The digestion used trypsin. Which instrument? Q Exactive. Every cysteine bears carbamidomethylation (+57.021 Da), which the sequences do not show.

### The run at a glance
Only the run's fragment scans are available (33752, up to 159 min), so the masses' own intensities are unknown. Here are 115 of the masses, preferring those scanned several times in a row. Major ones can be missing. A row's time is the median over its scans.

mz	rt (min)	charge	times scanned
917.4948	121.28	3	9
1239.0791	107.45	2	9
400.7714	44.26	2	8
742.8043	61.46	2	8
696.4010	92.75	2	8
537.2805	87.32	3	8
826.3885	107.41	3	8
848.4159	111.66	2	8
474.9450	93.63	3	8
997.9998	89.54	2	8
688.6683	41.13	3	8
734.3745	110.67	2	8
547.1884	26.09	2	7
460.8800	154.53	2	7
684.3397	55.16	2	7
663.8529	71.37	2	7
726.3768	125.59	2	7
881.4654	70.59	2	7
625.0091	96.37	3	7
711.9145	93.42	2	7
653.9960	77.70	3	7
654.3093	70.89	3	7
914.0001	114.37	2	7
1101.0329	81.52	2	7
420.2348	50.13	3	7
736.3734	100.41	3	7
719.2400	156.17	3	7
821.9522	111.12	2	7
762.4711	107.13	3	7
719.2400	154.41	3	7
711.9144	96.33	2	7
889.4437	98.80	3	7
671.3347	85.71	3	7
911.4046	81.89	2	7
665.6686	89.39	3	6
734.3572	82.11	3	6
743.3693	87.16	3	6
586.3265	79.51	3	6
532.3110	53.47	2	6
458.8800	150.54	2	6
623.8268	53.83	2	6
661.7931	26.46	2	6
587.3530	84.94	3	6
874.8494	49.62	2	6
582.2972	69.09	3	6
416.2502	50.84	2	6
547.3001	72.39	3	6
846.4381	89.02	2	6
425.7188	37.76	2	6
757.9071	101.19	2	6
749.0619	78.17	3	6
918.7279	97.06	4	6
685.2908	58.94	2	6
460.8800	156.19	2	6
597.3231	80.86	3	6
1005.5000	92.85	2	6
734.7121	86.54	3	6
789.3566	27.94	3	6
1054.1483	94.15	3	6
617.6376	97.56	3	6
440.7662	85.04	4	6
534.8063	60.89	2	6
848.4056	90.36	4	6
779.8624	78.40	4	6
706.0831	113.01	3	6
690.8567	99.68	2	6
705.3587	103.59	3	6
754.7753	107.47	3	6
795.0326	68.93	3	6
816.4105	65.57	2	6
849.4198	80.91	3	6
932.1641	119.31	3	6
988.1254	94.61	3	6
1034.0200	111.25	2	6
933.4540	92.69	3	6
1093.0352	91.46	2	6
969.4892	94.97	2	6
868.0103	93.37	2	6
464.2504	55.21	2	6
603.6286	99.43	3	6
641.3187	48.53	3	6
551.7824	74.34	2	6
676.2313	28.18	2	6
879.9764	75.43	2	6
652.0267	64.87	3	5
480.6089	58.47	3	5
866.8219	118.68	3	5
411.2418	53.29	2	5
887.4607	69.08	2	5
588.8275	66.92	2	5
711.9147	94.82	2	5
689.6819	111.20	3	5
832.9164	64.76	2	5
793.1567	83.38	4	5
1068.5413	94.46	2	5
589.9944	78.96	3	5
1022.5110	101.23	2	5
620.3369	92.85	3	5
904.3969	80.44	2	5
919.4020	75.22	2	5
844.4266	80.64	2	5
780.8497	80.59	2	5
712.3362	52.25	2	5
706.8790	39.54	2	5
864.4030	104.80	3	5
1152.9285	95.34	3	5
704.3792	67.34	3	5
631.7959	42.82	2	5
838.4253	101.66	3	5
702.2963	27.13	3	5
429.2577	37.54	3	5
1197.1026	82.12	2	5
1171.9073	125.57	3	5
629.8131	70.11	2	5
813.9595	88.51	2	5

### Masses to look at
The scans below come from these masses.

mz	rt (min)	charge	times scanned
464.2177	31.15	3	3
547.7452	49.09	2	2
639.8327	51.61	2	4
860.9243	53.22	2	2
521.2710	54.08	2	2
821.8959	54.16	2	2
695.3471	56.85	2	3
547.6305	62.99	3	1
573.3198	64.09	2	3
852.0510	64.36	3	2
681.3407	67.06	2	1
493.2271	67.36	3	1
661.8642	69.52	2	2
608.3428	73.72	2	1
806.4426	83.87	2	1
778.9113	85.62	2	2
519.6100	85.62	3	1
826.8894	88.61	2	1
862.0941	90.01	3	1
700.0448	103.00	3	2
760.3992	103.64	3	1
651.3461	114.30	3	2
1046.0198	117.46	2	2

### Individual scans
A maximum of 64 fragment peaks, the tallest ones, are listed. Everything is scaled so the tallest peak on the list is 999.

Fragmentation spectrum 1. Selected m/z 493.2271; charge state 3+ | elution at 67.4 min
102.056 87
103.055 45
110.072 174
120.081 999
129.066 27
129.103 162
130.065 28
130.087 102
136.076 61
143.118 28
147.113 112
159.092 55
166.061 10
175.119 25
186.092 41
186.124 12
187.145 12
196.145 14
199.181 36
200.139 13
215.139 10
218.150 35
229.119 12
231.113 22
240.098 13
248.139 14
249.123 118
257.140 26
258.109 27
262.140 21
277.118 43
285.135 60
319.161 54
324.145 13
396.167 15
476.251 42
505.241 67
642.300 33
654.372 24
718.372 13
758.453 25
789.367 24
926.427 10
Peak identities: 147.113 -> y(1); 262.140 -> y(2); 319.161 -> y(3); 505.241 -> y(4); 642.300 -> y(5); 789.367 -> y(6); 926.427 -> y(7); 277.118 -> b(2); 129.103 -> y(1)-H2O; 130.087 -> y(1)-NH3; 249.123 -> a(2); 240.098 -> internal-EQ-H2O; 257.140 -> internal-FH-CO; 258.109 -> internal-EQ; 285.135 -> internal-FH; 324.145 -> internal-HW; 102.056 -> imm(E); 110.072 -> imm(H); 120.081 -> imm(F); 159.092 -> imm(W)
Likeliest peptide: FEQFHFHWGDK, probability 99%

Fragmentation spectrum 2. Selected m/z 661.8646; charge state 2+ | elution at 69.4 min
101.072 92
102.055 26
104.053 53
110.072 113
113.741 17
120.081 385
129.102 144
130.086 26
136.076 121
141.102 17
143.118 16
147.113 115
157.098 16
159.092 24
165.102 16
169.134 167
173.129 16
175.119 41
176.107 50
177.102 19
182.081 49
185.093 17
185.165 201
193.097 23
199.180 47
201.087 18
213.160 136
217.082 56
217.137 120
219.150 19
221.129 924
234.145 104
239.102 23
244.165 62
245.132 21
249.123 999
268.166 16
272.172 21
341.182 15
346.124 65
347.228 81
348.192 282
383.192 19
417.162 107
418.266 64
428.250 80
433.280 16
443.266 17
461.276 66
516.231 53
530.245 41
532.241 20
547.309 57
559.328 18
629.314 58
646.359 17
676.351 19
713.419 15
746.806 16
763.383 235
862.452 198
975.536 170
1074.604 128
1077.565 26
Peak identities: 147.113 -> y(1); 234.145 -> y(2); 347.228 -> y(3); 418.266 -> y(4); 547.309 -> y(5); 676.351 -> y(6); 763.383 -> y(7); 862.452 -> y(8); 975.536 -> y(9); 1074.604 -> y(10); 249.123 -> b(2); 348.192 -> b(3); 461.276 -> b(4); 129.102 -> y(1)-H2O; 130.086 -> y(1)-NH3; 443.266 -> b(4)-H2O; 221.129 -> a(2); 433.280 -> a(4); 185.165 -> internal-VL-CO; 201.087 -> internal-EA; 213.160 -> internal-VL; 217.082 -> internal-SE; 346.124 -> internal-SEE; 417.162 -> internal-SEEA; 102.055 -> imm(E); 120.081 -> imm(F)
Likeliest peptide: TFVLVSEEAISK, probability 99%

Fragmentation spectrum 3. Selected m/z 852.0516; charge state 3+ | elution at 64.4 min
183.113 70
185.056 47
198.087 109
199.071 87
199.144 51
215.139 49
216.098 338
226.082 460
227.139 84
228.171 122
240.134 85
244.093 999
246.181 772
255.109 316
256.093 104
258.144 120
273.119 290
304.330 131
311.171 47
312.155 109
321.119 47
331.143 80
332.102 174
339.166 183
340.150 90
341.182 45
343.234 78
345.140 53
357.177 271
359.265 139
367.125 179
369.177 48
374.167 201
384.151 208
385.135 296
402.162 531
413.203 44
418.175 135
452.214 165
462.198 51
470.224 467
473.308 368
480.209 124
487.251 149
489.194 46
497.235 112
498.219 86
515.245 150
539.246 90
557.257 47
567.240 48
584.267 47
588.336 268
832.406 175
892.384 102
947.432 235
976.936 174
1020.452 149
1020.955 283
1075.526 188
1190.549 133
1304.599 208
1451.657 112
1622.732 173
Peak identities: 246.181 -> y(2); 359.265 -> y(3); 473.308 -> y(4); 588.336 -> y(5); 832.406 -> y(7); 947.432 -> y(8); 1075.526 -> y(9); 1190.549 -> y(10); 1304.599 -> y(11); 1451.657 -> y(12); 1622.732 -> y(14); 976.936 -> y(17)++; 1020.452 -> y(18)++; 273.119 -> b(3); 402.162 -> b(4); 515.245 -> b(5); 228.171 -> y(2)-H2O; 255.109 -> b(3)-H2O; 256.093 -> b(3)-NH3; 384.151 -> b(4)-H2O; 385.135 -> b(4)-NH3; 497.235 -> b(5)-H2O; 498.219 -> b(5)-NH3; 584.267 -> b(6)-H2O; 374.167 -> a(4); 487.251 -> a(5); 198.087 -> internal-TN-H2O; 216.098 -> internal-TN; 226.082 -> internal-NE-H2O; 240.134 -> internal-LSG-H2O; 244.093 -> internal-NE; 258.144 -> internal-LSG; 331.143 -> internal-GLC; 332.102 -> internal-CGN; 339.166 -> internal-NEL-H2O; 345.140 -> internal-TNE; 357.177 -> internal-NEL; 418.175 -> internal-SGLC; 1020.955 -> y(18)++ isotope
Likeliest peptide: GTNELSGLCGNFNDKDEDDNIVK, probability 99%

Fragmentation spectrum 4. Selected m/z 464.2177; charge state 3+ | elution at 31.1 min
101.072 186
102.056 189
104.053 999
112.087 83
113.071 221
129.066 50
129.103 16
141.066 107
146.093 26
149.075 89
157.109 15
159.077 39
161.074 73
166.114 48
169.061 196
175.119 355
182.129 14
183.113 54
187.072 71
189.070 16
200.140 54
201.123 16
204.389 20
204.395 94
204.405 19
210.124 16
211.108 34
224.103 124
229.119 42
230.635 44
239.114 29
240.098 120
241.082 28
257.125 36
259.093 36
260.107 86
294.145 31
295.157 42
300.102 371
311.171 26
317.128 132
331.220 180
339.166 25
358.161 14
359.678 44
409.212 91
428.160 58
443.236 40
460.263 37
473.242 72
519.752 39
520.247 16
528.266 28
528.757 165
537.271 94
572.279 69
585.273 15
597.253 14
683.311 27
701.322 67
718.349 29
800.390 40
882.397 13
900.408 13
Peak identities: 175.119 -> y(1); 331.220 -> y(2); 166.114 -> y(2)++; 460.263 -> y(3); 230.635 -> y(3)++; 295.157 -> y(4)++; 718.349 -> y(5); 359.678 -> y(5)++; 409.212 -> y(6)++; 473.242 -> y(7)++; 537.271 -> y(8)++; 187.072 -> b(2); 157.109 -> y(1)-H2O; 443.236 -> y(3)-NH3; 572.279 -> y(4)-NH3; 701.322 -> y(5)-NH3; 800.390 -> y(6)-NH3; 528.266 -> y(8)-H2O++; 528.757 -> y(8)-NH3++; 169.061 -> b(2)-H2O; 300.102 -> b(3)-H2O; 428.160 -> b(4)-H2O; 102.056 -> a(1); 159.077 -> a(2); 161.074 -> internal-GM-CO; 189.070 -> internal-GM; 201.123 -> internal-VE-CO; 211.108 -> internal-VE-H2O; 229.119 -> internal-VE; 241.082 -> internal-EE-H2O; 257.125 -> internal-QQ; 259.093 -> internal-EE; 260.107 -> internal-MQ; 317.128 -> internal-GMQ; 358.161 -> internal-VEE; 101.072 -> imm(Q); 104.053 -> imm(M); 112.087 -> imm(R-NH3)
Likeliest peptide: EGMQQVEEERR, probability 99%

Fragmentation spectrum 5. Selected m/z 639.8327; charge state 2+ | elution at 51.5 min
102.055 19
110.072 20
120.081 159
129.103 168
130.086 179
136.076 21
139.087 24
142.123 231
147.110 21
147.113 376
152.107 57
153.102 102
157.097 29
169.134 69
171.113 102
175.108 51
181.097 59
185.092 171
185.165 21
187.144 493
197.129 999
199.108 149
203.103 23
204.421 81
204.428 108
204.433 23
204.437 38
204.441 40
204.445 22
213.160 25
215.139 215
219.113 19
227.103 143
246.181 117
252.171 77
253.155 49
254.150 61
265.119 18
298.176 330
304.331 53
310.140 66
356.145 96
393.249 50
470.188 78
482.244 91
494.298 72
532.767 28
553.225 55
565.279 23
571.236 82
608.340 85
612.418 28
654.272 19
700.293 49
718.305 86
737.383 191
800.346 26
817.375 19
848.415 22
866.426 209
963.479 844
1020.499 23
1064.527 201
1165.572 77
Peak identities: none made
Likeliest peptide: unknown

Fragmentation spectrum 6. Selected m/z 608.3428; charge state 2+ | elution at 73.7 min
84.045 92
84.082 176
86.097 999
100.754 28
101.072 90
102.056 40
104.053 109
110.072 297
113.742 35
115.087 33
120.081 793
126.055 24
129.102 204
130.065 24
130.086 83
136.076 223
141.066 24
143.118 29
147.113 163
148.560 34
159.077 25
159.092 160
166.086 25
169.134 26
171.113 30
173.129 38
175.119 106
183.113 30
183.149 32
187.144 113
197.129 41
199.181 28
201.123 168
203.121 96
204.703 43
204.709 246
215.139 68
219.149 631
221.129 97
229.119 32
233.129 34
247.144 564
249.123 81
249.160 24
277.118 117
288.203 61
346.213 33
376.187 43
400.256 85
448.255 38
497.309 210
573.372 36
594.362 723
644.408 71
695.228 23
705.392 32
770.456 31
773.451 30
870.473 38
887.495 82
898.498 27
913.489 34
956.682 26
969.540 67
Peak identities: 147.113 -> y(1); 400.256 -> y(4); 497.309 -> y(5); 249.160 -> y(5)++; 594.362 -> y(6); 870.473 -> y(8); 969.540 -> y(9); 247.144 -> b(2); 346.213 -> b(3); 913.489 -> b(8); 129.102 -> y(1)-H2O; 130.086 -> y(1)-NH3; 705.392 -> y(7)-H2O; 219.149 -> a(2); 249.123 -> internal-FE-CO; 277.118 -> internal-FE; 376.187 -> internal-VFE; 448.255 -> internal-PPPGV; 84.045 -> imm(E-H2O); 84.082 -> imm(K-NH3); 102.056 -> imm(E); 120.081 -> imm(F)
Likeliest peptide: VFVFEPPPGVK, probability 99%

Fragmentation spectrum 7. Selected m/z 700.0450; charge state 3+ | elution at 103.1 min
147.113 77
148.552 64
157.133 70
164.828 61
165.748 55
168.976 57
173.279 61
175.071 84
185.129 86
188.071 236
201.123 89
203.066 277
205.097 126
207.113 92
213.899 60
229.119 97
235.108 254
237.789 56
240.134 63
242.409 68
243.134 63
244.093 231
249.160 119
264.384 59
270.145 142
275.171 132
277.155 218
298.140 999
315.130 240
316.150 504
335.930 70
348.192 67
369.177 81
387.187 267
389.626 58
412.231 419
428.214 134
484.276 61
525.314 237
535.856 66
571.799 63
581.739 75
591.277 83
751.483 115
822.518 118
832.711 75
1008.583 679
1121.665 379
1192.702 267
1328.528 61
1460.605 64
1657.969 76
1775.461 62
Peak identities: 147.113 -> y(1); 275.171 -> y(2); 412.231 -> y(3); 525.314 -> y(4); 751.483 -> y(6); 822.518 -> y(7); 1008.583 -> y(9); 1121.665 -> y(10); 1192.702 -> y(11); 203.066 -> b(2); 316.150 -> b(3); 387.187 -> b(4); 298.140 -> b(3)-H2O; 369.177 -> b(4)-H2O; 175.071 -> a(2); 157.133 -> internal-LA-CO; 185.129 -> internal-LA; 201.123 -> internal-SL; 207.113 -> internal-AY-CO; 229.119 -> internal-LD; 235.108 -> internal-AY; 244.093 -> internal-DQ; 249.160 -> internal-YL-CO; 277.155 -> internal-YL; 315.130 -> internal-DQA; 348.192 -> internal-LAY; 428.214 -> internal-LDQA
Likeliest peptide: DSLAYLDQALGEALLLHQK, probability 99%

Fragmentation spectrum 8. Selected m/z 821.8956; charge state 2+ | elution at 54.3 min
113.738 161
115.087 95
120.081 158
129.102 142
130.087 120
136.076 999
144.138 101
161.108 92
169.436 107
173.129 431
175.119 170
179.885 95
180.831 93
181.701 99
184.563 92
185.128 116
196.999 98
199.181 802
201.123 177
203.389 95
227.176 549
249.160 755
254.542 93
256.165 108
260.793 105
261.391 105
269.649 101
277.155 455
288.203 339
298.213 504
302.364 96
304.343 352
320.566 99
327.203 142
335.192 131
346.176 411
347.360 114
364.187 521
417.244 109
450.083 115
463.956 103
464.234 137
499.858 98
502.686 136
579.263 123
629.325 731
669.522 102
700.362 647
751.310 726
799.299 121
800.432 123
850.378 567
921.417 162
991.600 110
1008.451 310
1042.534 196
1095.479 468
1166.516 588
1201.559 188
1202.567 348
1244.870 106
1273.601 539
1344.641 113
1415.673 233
Peak identities: 335.192 -> y(3); 464.234 -> y(4); 579.263 -> y(5); 751.310 -> y(7); 850.378 -> y(8); 921.417 -> y(9); 1008.451 -> y(10); 1095.479 -> y(11); 1166.516 -> y(12); 277.155 -> b(2); 364.187 -> b(3); 129.102 -> y(1)-H2O; 130.087 -> y(1)-NH3; 346.176 -> b(3)-H2O; 249.160 -> a(2); 136.076 -> imm(Y)
Likeliest peptide: LYSIASSAVGDDETSK, probability 99%
Looks chimeric with: IIAAACQNVAPDEIR, 2+, precursor 820.93. Ions: 175.119 -> y(1); 227.176 -> b(2); 288.203 -> y(2); 298.213 -> b(3); 417.244 -> y(3); 629.325 -> y(5); 700.362 -> y(6); 1201.559 -> y(10)

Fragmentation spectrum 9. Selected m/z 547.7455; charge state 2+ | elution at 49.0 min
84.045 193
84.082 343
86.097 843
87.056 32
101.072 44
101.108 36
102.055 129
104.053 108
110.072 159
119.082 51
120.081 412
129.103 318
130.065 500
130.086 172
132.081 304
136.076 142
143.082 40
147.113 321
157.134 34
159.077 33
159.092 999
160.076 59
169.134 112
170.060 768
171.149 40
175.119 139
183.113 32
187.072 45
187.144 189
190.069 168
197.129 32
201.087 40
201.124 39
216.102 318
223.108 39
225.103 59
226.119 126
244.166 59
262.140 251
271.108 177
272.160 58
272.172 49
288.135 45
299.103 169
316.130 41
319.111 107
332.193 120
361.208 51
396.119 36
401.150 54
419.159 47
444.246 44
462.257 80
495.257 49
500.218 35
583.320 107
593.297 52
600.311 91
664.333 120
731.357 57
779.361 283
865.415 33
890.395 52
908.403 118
Peak identities: 147.113 -> y(1); 262.140 -> y(2); 361.208 -> y(3); 462.257 -> y(4); 593.297 -> y(5); 664.333 -> y(6); 779.361 -> y(7); 908.403 -> y(8); 316.130 -> b(2); 129.103 -> y(1)-H2O; 130.086 -> y(1)-NH3; 444.246 -> y(4)-H2O; 890.395 -> y(8)-H2O; 288.135 -> a(2); 419.159 -> internal-DAMT; 84.045 -> imm(E-H2O); 84.082 -> imm(K-NH3); 101.108 -> imm(K); 102.055 -> imm(E); 104.053 -> imm(M); 159.092 -> imm(W)
Likeliest peptide: WEDAMTVDK, probability 99%

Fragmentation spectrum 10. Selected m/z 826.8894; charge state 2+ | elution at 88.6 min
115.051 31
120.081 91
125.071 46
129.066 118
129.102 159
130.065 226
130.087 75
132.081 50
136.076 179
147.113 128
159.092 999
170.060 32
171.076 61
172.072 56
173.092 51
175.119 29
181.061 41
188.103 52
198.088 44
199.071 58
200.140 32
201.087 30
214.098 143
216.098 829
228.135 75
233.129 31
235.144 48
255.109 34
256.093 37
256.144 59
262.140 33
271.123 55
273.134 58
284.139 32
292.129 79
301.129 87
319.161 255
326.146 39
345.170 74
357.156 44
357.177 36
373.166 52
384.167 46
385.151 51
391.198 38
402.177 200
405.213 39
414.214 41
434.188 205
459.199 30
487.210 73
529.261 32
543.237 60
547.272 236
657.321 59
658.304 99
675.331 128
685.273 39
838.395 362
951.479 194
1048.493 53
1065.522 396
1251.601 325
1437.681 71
Peak identities: 147.113 -> y(1); 262.140 -> y(2); 319.161 -> y(3); 434.188 -> y(4); 547.272 -> y(5); 675.331 -> y(6); 838.395 -> y(7); 951.479 -> y(8); 1065.522 -> y(9); 1251.601 -> y(10); 1437.681 -> y(11); 216.098 -> b(2); 402.177 -> b(3); 129.102 -> y(1)-H2O; 130.087 -> y(1)-NH3; 529.261 -> y(5)-H2O; 657.321 -> y(6)-H2O; 658.304 -> y(6)-NH3; 1048.493 -> y(9)-NH3; 198.088 -> b(2)-H2O; 199.071 -> b(2)-NH3; 384.167 -> b(3)-H2O; 385.151 -> b(3)-NH3; 685.273 -> b(5)-NH3; 188.103 -> a(2); 200.140 -> internal-NL-CO; 228.135 -> internal-NL; 273.134 -> internal-NW-CO; 292.129 -> internal-YQ; 301.129 -> internal-NW; 345.170 -> internal-WW-CO; 357.177 -> internal-QLD; 373.166 -> internal-WW; 391.198 -> internal-NLY; 405.213 -> internal-LYQ; 414.214 -> internal-WNL; 487.210 -> internal-NWW; 136.076 -> imm(Y); 159.092 -> imm(W)
Likeliest peptide: TNWWNLYQLDGDK, probability 99%

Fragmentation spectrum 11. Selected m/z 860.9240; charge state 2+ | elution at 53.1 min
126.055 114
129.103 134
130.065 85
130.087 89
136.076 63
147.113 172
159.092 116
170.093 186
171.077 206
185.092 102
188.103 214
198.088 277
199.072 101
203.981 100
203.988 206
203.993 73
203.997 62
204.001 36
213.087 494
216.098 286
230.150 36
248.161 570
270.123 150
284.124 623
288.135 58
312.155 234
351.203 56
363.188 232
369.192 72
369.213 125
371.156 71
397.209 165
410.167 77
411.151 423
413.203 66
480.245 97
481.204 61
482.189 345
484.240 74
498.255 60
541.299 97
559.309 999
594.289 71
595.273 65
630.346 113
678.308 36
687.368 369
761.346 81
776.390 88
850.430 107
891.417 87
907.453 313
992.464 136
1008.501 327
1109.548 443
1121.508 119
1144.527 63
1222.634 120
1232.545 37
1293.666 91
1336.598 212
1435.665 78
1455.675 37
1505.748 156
Peak identities: 147.113 -> y(1); 248.161 -> y(2); 363.188 -> y(3); 559.309 -> y(5); 630.346 -> y(6); 687.368 -> y(7); 850.430 -> y(8); 907.453 -> y(9); 1008.501 -> y(10); 1109.548 -> y(11); 1222.634 -> y(12); 1293.666 -> y(13); 1505.748 -> y(15); 216.098 -> b(2); 129.103 -> y(1)-H2O; 130.087 -> y(1)-NH3; 230.150 -> y(2)-H2O; 541.299 -> y(5)-H2O; 198.088 -> b(2)-H2O; 199.072 -> b(2)-NH3; 410.167 -> b(4)-H2O; 411.151 -> b(4)-NH3; 481.204 -> b(5)-H2O; 482.189 -> b(5)-NH3; 594.289 -> b(6)-H2O; 595.273 -> b(6)-NH3; 1144.527 -> b(12)-H2O; 1455.675 -> b(15)-H2O; 188.103 -> a(2); 185.092 -> internal-SP; 213.087 -> internal-PD; 284.124 -> internal-PDA; 312.155 -> internal-PVD; 371.156 -> internal-SPDA; 397.209 -> internal-PDAL; 413.203 -> internal-PVDT; 498.255 -> internal-PDALT; 136.076 -> imm(Y)
Likeliest peptide: QSPDALTTGYGAPVDTK, probability 99%
Looks chimeric with: WTVSQETDSGEQLSR, 2+, precursor 861.90. Ions: 288.135 -> b(2); 776.390 -> y(7); 891.417 -> y(8); 992.464 -> y(9); 1121.508 -> y(10); 1336.598 -> y(12); 1435.665 -> y(13)

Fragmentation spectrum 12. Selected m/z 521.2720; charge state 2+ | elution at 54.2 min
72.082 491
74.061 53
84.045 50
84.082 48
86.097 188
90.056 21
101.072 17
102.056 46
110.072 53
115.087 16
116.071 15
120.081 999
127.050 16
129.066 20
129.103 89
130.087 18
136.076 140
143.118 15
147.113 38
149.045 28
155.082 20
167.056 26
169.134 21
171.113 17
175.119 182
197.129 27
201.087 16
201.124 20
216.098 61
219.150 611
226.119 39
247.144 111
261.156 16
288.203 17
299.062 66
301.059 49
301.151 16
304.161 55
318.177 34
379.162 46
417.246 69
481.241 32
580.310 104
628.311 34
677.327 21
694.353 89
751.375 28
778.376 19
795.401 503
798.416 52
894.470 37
Peak identities: 175.119 -> y(1); 304.161 -> y(2); 417.246 -> y(3); 580.310 -> y(4); 694.353 -> y(5); 795.401 -> y(6); 894.470 -> y(7); 247.144 -> b(2); 677.327 -> y(5)-NH3; 778.376 -> y(6)-NH3; 219.150 -> a(2); 201.124 -> internal-VT; 216.098 -> internal-TN; 379.162 -> internal-TNY; 72.082 -> imm(V); 74.061 -> imm(T); 84.045 -> imm(E-H2O); 86.097 -> imm(L/I); 102.056 -> imm(E); 120.081 -> imm(F); 136.076 -> imm(Y)
Likeliest peptide: FVTNYIER, probability 99%

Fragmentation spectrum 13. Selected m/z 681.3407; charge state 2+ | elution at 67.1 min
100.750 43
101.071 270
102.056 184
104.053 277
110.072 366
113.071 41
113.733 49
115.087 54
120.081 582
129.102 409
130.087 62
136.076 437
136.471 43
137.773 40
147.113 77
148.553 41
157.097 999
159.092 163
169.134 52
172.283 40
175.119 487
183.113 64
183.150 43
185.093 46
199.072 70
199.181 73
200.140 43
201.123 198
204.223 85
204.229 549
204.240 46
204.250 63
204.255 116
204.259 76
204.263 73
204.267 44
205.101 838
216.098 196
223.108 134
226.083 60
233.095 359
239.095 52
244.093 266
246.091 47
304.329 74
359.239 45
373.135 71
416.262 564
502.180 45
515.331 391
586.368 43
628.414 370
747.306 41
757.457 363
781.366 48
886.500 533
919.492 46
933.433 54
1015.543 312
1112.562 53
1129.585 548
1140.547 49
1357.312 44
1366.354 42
Peak identities: 175.119 -> y(1); 359.239 -> y(3); 416.262 -> y(4); 515.331 -> y(5); 628.414 -> y(6); 757.457 -> y(7); 886.500 -> y(8); 1015.543 -> y(9); 1129.585 -> y(10); 233.095 -> b(2); 1112.562 -> y(10)-NH3; 205.101 -> a(2); 129.102 -> internal-VG-CO; 157.097 -> internal-VG; 216.098 -> internal-NE-CO; 226.083 -> internal-NE-H2O; 244.093 -> internal-NE; 246.091 -> internal-MN; 373.135 -> internal-NEE; 502.180 -> internal-NEEE; 102.056 -> imm(E); 104.053 -> imm(M)
Likeliest peptide: TMNEEELVGAIR, probability 99%

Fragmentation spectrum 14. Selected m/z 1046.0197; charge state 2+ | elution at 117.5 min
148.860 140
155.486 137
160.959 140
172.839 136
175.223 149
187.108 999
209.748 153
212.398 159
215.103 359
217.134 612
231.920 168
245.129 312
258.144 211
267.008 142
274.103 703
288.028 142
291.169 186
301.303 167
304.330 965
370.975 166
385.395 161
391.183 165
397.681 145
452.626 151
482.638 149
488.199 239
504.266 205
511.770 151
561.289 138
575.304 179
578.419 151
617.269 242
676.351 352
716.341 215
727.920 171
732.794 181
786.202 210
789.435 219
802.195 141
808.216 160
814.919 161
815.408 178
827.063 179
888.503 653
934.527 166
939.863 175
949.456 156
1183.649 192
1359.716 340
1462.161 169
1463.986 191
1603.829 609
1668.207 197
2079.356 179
Peak identities: 391.183 -> y(3); 504.266 -> y(4); 575.304 -> y(5); 676.351 -> y(6); 789.435 -> y(7); 888.503 -> y(8); 1359.716 -> y(12); 1603.829 -> y(14); 215.103 -> b(2); 488.199 -> b(5); 258.144 -> y(2)-H2O; 187.108 -> a(2); 274.103 -> internal-GDT; 617.269 -> internal-PFWDA; 716.341 -> internal-PFWDAV
Likeliest peptide: DVGDTPFWDAVVITALDEK, probability 99%

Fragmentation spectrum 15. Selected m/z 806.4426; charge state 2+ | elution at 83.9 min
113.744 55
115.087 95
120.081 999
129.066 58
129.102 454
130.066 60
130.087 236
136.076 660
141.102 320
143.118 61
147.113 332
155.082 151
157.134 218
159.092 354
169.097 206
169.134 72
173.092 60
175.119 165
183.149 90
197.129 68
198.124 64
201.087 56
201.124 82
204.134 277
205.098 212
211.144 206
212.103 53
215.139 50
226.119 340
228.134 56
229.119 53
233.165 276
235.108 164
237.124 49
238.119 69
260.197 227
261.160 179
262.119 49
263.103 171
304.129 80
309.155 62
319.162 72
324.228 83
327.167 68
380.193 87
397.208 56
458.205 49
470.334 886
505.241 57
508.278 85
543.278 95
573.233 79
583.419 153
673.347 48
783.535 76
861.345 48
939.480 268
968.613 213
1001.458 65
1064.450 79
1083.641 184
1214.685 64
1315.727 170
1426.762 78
Peak identities: 147.113 -> y(1); 260.197 -> y(2); 470.334 -> y(4); 583.419 -> y(5); 783.535 -> y(7); 968.613 -> y(9); 1083.641 -> y(10); 1214.685 -> y(11); 1315.727 -> y(12); 169.097 -> b(2); 129.102 -> y(1)-H2O; 130.087 -> y(1)-NH3; 1426.762 -> y(13)-NH3; 380.193 -> b(4)-H2O; 141.102 -> a(2); 309.155 -> internal-PQT-H2O; 324.228 -> internal-ILP; 327.167 -> internal-PQT; 458.205 -> internal-PQTM; 573.233 -> internal-PQTMD
Likeliest peptide: APQTMDGQSILPLLK, probability 99%

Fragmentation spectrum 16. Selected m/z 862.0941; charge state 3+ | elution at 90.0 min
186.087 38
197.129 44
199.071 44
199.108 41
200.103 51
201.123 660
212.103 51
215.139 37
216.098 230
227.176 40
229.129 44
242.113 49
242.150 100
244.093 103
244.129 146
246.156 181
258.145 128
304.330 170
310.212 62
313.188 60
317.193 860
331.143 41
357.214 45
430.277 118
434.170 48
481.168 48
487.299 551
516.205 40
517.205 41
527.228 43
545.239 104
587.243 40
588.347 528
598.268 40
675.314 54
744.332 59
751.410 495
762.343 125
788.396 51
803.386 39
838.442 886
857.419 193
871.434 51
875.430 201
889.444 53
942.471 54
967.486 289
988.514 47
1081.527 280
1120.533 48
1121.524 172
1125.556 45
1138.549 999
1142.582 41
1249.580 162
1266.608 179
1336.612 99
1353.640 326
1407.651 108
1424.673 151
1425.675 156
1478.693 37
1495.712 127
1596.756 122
Peak identities: 246.156 -> y(2); 317.193 -> y(3); 430.277 -> y(4); 487.299 -> y(5); 588.347 -> y(6); 751.410 -> y(7); 838.442 -> y(8); 967.486 -> y(9); 1081.527 -> y(10); 1138.549 -> y(11); 1266.608 -> y(12); 1353.640 -> y(13); 1424.673 -> y(14); 1495.712 -> y(15); 1596.756 -> y(16); 201.123 -> b(2); 258.145 -> b(3); 762.343 -> b(8); 875.430 -> b(9); 988.514 -> b(10); 229.129 -> y(2)-NH3; 1121.524 -> y(11)-NH3; 1249.580 -> y(12)-NH3; 1336.612 -> y(13)-NH3; 1407.651 -> y(14)-NH3; 1478.693 -> y(15)-NH3; 545.239 -> b(6)-H2O; 744.332 -> b(8)-H2O; 857.419 -> b(9)-H2O; 1142.582 -> b(12)-H2O; 186.087 -> internal-QG; 197.129 -> internal-LT-H2O; 200.103 -> internal-AQ; 215.139 -> internal-LT; 216.098 -> internal-SQ; 227.176 -> internal-LL; 242.150 -> internal-QL; 244.093 -> internal-NE; 244.129 -> internal-VGS; 313.188 -> internal-AQL; 331.143 -> internal-MAQ; 357.214 -> internal-LTAA; 1425.675 -> y(14) isotope
Likeliest peptide: TVGSSMAQLLTAASQGNESYTGIAAR, probability 99%

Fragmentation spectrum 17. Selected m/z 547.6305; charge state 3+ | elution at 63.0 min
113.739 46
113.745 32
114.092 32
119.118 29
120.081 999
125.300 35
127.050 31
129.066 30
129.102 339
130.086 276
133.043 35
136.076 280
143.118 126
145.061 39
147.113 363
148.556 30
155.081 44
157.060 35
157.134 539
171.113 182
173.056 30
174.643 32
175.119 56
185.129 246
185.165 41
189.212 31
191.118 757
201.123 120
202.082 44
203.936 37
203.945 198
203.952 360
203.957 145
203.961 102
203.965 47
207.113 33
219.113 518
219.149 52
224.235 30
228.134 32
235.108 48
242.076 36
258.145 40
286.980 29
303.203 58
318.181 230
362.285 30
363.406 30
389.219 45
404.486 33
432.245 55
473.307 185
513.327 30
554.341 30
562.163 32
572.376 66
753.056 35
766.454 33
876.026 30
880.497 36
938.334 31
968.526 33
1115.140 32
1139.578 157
Peak identities: 147.113 -> y(1); 303.203 -> y(3); 473.307 -> y(5); 572.376 -> y(6); 766.454 -> y(8); 880.497 -> y(9); 1139.578 -> y(12); 219.113 -> b(2); 318.181 -> b(3); 389.219 -> b(4); 129.102 -> y(1)-H2O; 130.086 -> y(1)-NH3; 191.118 -> a(2); 143.118 -> internal-VA-CO; 145.061 -> internal-GD-CO; 157.134 -> internal-AI-CO; 171.113 -> internal-VA; 173.056 -> internal-GD; 185.129 -> internal-AI; 202.082 -> internal-SN; 228.134 -> internal-GLG; 120.081 -> imm(F)
Likeliest peptide: AFVAIGDSNGHVGLGVK, probability 99%

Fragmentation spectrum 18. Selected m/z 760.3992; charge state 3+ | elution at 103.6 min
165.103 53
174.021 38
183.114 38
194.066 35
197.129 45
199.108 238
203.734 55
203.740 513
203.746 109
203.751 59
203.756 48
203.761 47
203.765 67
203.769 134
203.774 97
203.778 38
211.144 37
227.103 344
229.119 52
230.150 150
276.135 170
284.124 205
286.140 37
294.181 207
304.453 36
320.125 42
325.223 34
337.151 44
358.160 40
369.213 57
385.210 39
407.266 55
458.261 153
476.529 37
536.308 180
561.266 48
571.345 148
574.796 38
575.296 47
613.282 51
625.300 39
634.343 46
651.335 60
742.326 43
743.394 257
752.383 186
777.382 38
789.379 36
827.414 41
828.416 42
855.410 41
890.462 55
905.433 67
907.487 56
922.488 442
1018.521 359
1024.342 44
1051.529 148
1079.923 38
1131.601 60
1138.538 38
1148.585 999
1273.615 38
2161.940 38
Peak identities: 294.181 -> y(2); 407.266 -> y(3); 536.308 -> y(4); 651.335 -> y(5); 752.383 -> y(6); 922.488 -> y(8); 1051.529 -> y(9); 1148.585 -> y(10); 574.796 -> y(10)++; 230.150 -> b(2); 458.261 -> b(4); 571.345 -> b(5); 743.394 -> b(7); 890.462 -> b(8); 1018.521 -> b(9); 1131.601 -> b(10); 325.223 -> b(3)-H2O; 199.108 -> internal-PE-CO; 211.144 -> internal-LP; 227.103 -> internal-PE; 229.119 -> internal-ID; 276.135 -> internal-FQ; 284.124 -> internal-PEG; 286.140 -> internal-DIG; 320.125 -> internal-GDF; 358.160 -> internal-DEL; 613.282 -> internal-PEGLTD; 575.296 -> y(10)++ isotope
Likeliest peptide: TKIDIGDFQLPEGLTDELFK, probability 99%

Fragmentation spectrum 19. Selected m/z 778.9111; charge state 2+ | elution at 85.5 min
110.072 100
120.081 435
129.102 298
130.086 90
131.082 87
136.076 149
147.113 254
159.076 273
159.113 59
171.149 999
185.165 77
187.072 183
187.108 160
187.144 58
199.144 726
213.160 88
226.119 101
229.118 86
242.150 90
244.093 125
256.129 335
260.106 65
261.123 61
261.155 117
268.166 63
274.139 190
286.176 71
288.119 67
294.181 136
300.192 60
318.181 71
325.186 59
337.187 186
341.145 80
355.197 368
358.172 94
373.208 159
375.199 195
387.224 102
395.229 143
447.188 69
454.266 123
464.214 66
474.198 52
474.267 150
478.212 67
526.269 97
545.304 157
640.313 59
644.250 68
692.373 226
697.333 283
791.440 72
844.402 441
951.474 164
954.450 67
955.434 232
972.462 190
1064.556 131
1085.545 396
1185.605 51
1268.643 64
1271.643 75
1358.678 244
Peak identities: 147.113 -> y(1); 294.181 -> y(2); 395.229 -> y(3); 526.269 -> y(4); 640.313 -> y(5); 697.333 -> y(6); 844.402 -> y(7); 972.462 -> y(8); 1085.545 -> y(9); 1271.643 -> y(11); 1358.678 -> y(12); 199.144 -> b(2); 286.176 -> b(3); 373.208 -> b(4); 129.102 -> y(1)-H2O; 130.086 -> y(1)-NH3; 954.450 -> y(8)-H2O; 955.434 -> y(8)-NH3; 268.166 -> b(3)-H2O; 355.197 -> b(4)-H2O; 454.266 -> b(5)-H2O; 171.149 -> a(2); 159.113 -> internal-VS-CO; 185.165 -> internal-VL-CO; 187.108 -> internal-VS; 213.160 -> internal-VL; 242.150 -> internal-LQ; 256.129 -> internal-VSS-H2O; 274.139 -> internal-VSS; 300.192 -> internal-SVL; 387.224 -> internal-SSVL; 120.081 -> imm(F)
Likeliest peptide: VVSSVLQFGNMTFK, probability 99%

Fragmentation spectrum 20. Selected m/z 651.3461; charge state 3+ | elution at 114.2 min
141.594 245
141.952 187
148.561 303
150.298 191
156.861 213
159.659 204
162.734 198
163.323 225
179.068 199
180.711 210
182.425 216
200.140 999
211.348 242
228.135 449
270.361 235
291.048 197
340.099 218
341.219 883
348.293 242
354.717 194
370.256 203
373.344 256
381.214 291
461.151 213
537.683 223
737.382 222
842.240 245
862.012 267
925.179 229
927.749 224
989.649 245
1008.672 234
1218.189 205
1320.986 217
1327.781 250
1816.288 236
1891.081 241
Peak identities: 381.214 -> y(3); 737.382 -> y(6); 228.135 -> b(2); 341.219 -> b(3); 200.140 -> a(2)
Likeliest peptide: NLLLSTTEETIEQVFSK, probability 90%

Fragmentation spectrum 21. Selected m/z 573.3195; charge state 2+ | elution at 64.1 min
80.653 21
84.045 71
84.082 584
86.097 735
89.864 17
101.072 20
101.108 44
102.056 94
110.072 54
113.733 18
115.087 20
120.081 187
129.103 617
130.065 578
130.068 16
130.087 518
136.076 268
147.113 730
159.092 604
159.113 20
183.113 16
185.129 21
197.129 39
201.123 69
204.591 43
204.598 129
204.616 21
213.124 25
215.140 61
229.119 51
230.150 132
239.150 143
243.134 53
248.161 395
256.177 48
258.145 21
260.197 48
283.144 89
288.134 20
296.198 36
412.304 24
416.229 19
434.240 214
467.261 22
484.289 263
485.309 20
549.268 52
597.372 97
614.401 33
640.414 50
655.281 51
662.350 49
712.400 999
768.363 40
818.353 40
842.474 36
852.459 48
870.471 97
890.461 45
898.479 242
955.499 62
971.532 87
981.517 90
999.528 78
Peak identities: 147.113 -> y(1); 248.161 -> y(2); 434.240 -> y(3); 549.268 -> y(4); 662.350 -> y(5); 890.461 -> y(7); 256.177 -> b(2); 484.289 -> b(4); 597.372 -> b(5); 712.400 -> b(6); 898.479 -> b(7); 999.528 -> b(8); 129.103 -> y(1)-H2O; 130.087 -> y(1)-NH3; 230.150 -> y(2)-H2O; 416.229 -> y(3)-H2O; 239.150 -> b(2)-NH3; 467.261 -> b(4)-NH3; 981.517 -> b(8)-H2O; 971.532 -> a(8); 201.123 -> internal-LD-CO; 229.119 -> internal-LD; 288.134 -> internal-WT; 84.082 -> imm(K-NH3); 86.097 -> imm(L/I); 101.108 -> imm(K); 159.092 -> imm(W)
Likeliest peptide: VRLDIDWTK, probability 99%

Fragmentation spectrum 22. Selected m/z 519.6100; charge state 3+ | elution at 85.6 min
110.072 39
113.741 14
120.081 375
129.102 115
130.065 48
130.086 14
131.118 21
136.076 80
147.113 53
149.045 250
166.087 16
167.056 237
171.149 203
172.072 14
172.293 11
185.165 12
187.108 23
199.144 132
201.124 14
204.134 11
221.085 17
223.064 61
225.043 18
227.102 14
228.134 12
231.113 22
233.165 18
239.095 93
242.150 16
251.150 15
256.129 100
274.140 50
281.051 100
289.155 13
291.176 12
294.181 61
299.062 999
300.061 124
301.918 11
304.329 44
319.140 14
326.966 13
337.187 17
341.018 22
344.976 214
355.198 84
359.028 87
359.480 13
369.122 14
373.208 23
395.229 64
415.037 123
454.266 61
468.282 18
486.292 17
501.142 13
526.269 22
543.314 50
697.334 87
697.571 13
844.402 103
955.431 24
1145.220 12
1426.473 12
The same neutral mass as scan 19, in a different charge state and at about the same time. The peaks in common include scan 19's b(2), b(4), y(1), y(2), y(3), y(4), y(6) and y(7).
Peak identities: 147.113 -> y(1); 294.181 -> y(2); 395.229 -> y(3); 526.269 -> y(4); 697.334 -> y(6); 844.402 -> y(7); 199.144 -> b(2); 373.208 -> b(4); 129.102 -> y(1)-H2O; 130.086 -> y(1)-NH3; 955.431 -> y(8)-NH3; 355.198 -> b(4)-H2O; 454.266 -> b(5)-H2O; 171.149 -> a(2); 256.129 -> internal-VSS-H2O; 274.140 -> internal-VSS; 319.140 -> internal-FGN; 120.081 -> imm(F)
Likeliest peptide: VVSSVLQFGNMTFK, probability 99%

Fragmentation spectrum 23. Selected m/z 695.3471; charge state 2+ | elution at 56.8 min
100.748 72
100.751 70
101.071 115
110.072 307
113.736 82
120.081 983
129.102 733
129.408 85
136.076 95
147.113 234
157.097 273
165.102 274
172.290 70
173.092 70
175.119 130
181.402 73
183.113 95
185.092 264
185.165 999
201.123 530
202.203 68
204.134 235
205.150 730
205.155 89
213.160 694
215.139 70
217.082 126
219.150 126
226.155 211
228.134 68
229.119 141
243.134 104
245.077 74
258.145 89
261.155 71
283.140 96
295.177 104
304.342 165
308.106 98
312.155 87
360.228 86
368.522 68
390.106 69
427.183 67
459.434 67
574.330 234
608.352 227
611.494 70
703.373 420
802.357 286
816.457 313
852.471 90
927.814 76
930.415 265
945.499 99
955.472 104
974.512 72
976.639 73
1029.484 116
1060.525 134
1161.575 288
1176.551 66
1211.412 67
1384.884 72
Peak identities: 175.119 -> y(1); 574.330 -> y(5); 703.373 -> y(6); 816.457 -> y(7); 945.499 -> y(8); 1060.525 -> y(9); 1161.575 -> y(10); 229.119 -> b(2); 312.155 -> b(3)-H2O; 427.183 -> b(4)-H2O; 201.123 -> a(2); 101.071 -> imm(Q)
Likeliest peptide: EVTDELEAQVTR, probability 99%

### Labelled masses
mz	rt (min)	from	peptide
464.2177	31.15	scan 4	EGMQQVEEERR
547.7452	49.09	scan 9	WEDAMTVDK
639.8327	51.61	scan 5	not assigned
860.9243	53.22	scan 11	QSPDALTTGYGAPVDTK
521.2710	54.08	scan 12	FVTNYIER
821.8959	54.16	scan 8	LYSIASSAVGDDETSK
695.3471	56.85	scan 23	EVTDELEAQVTR
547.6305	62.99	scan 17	AFVAIGDSNGHVGLGVK
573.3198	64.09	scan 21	VRLDIDWTK
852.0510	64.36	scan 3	GTNELSGLCGNFNDKDEDDNIVK
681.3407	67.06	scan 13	TMNEEELVGAIR
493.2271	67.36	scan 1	FEQFHFHWGDK
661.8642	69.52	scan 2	TFVLVSEEAISK
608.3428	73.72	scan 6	VFVFEPPPGVK
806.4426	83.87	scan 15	APQTMDGQSILPLLK
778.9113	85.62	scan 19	VVSSVLQFGNMTFK
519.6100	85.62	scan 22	VVSSVLQFGNMTFK
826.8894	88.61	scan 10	TNWWNLYQLDGDK
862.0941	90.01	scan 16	TVGSSMAQLLTAASQGNESYTGIAAR
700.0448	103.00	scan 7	DSLAYLDQALGEALLLHQK
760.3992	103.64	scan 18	TKIDIGDFQLPEGLTDELFK
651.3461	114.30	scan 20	NLLLSTTEETIEQVFSK
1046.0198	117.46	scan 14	DVGDTPFWDAVVITALDEK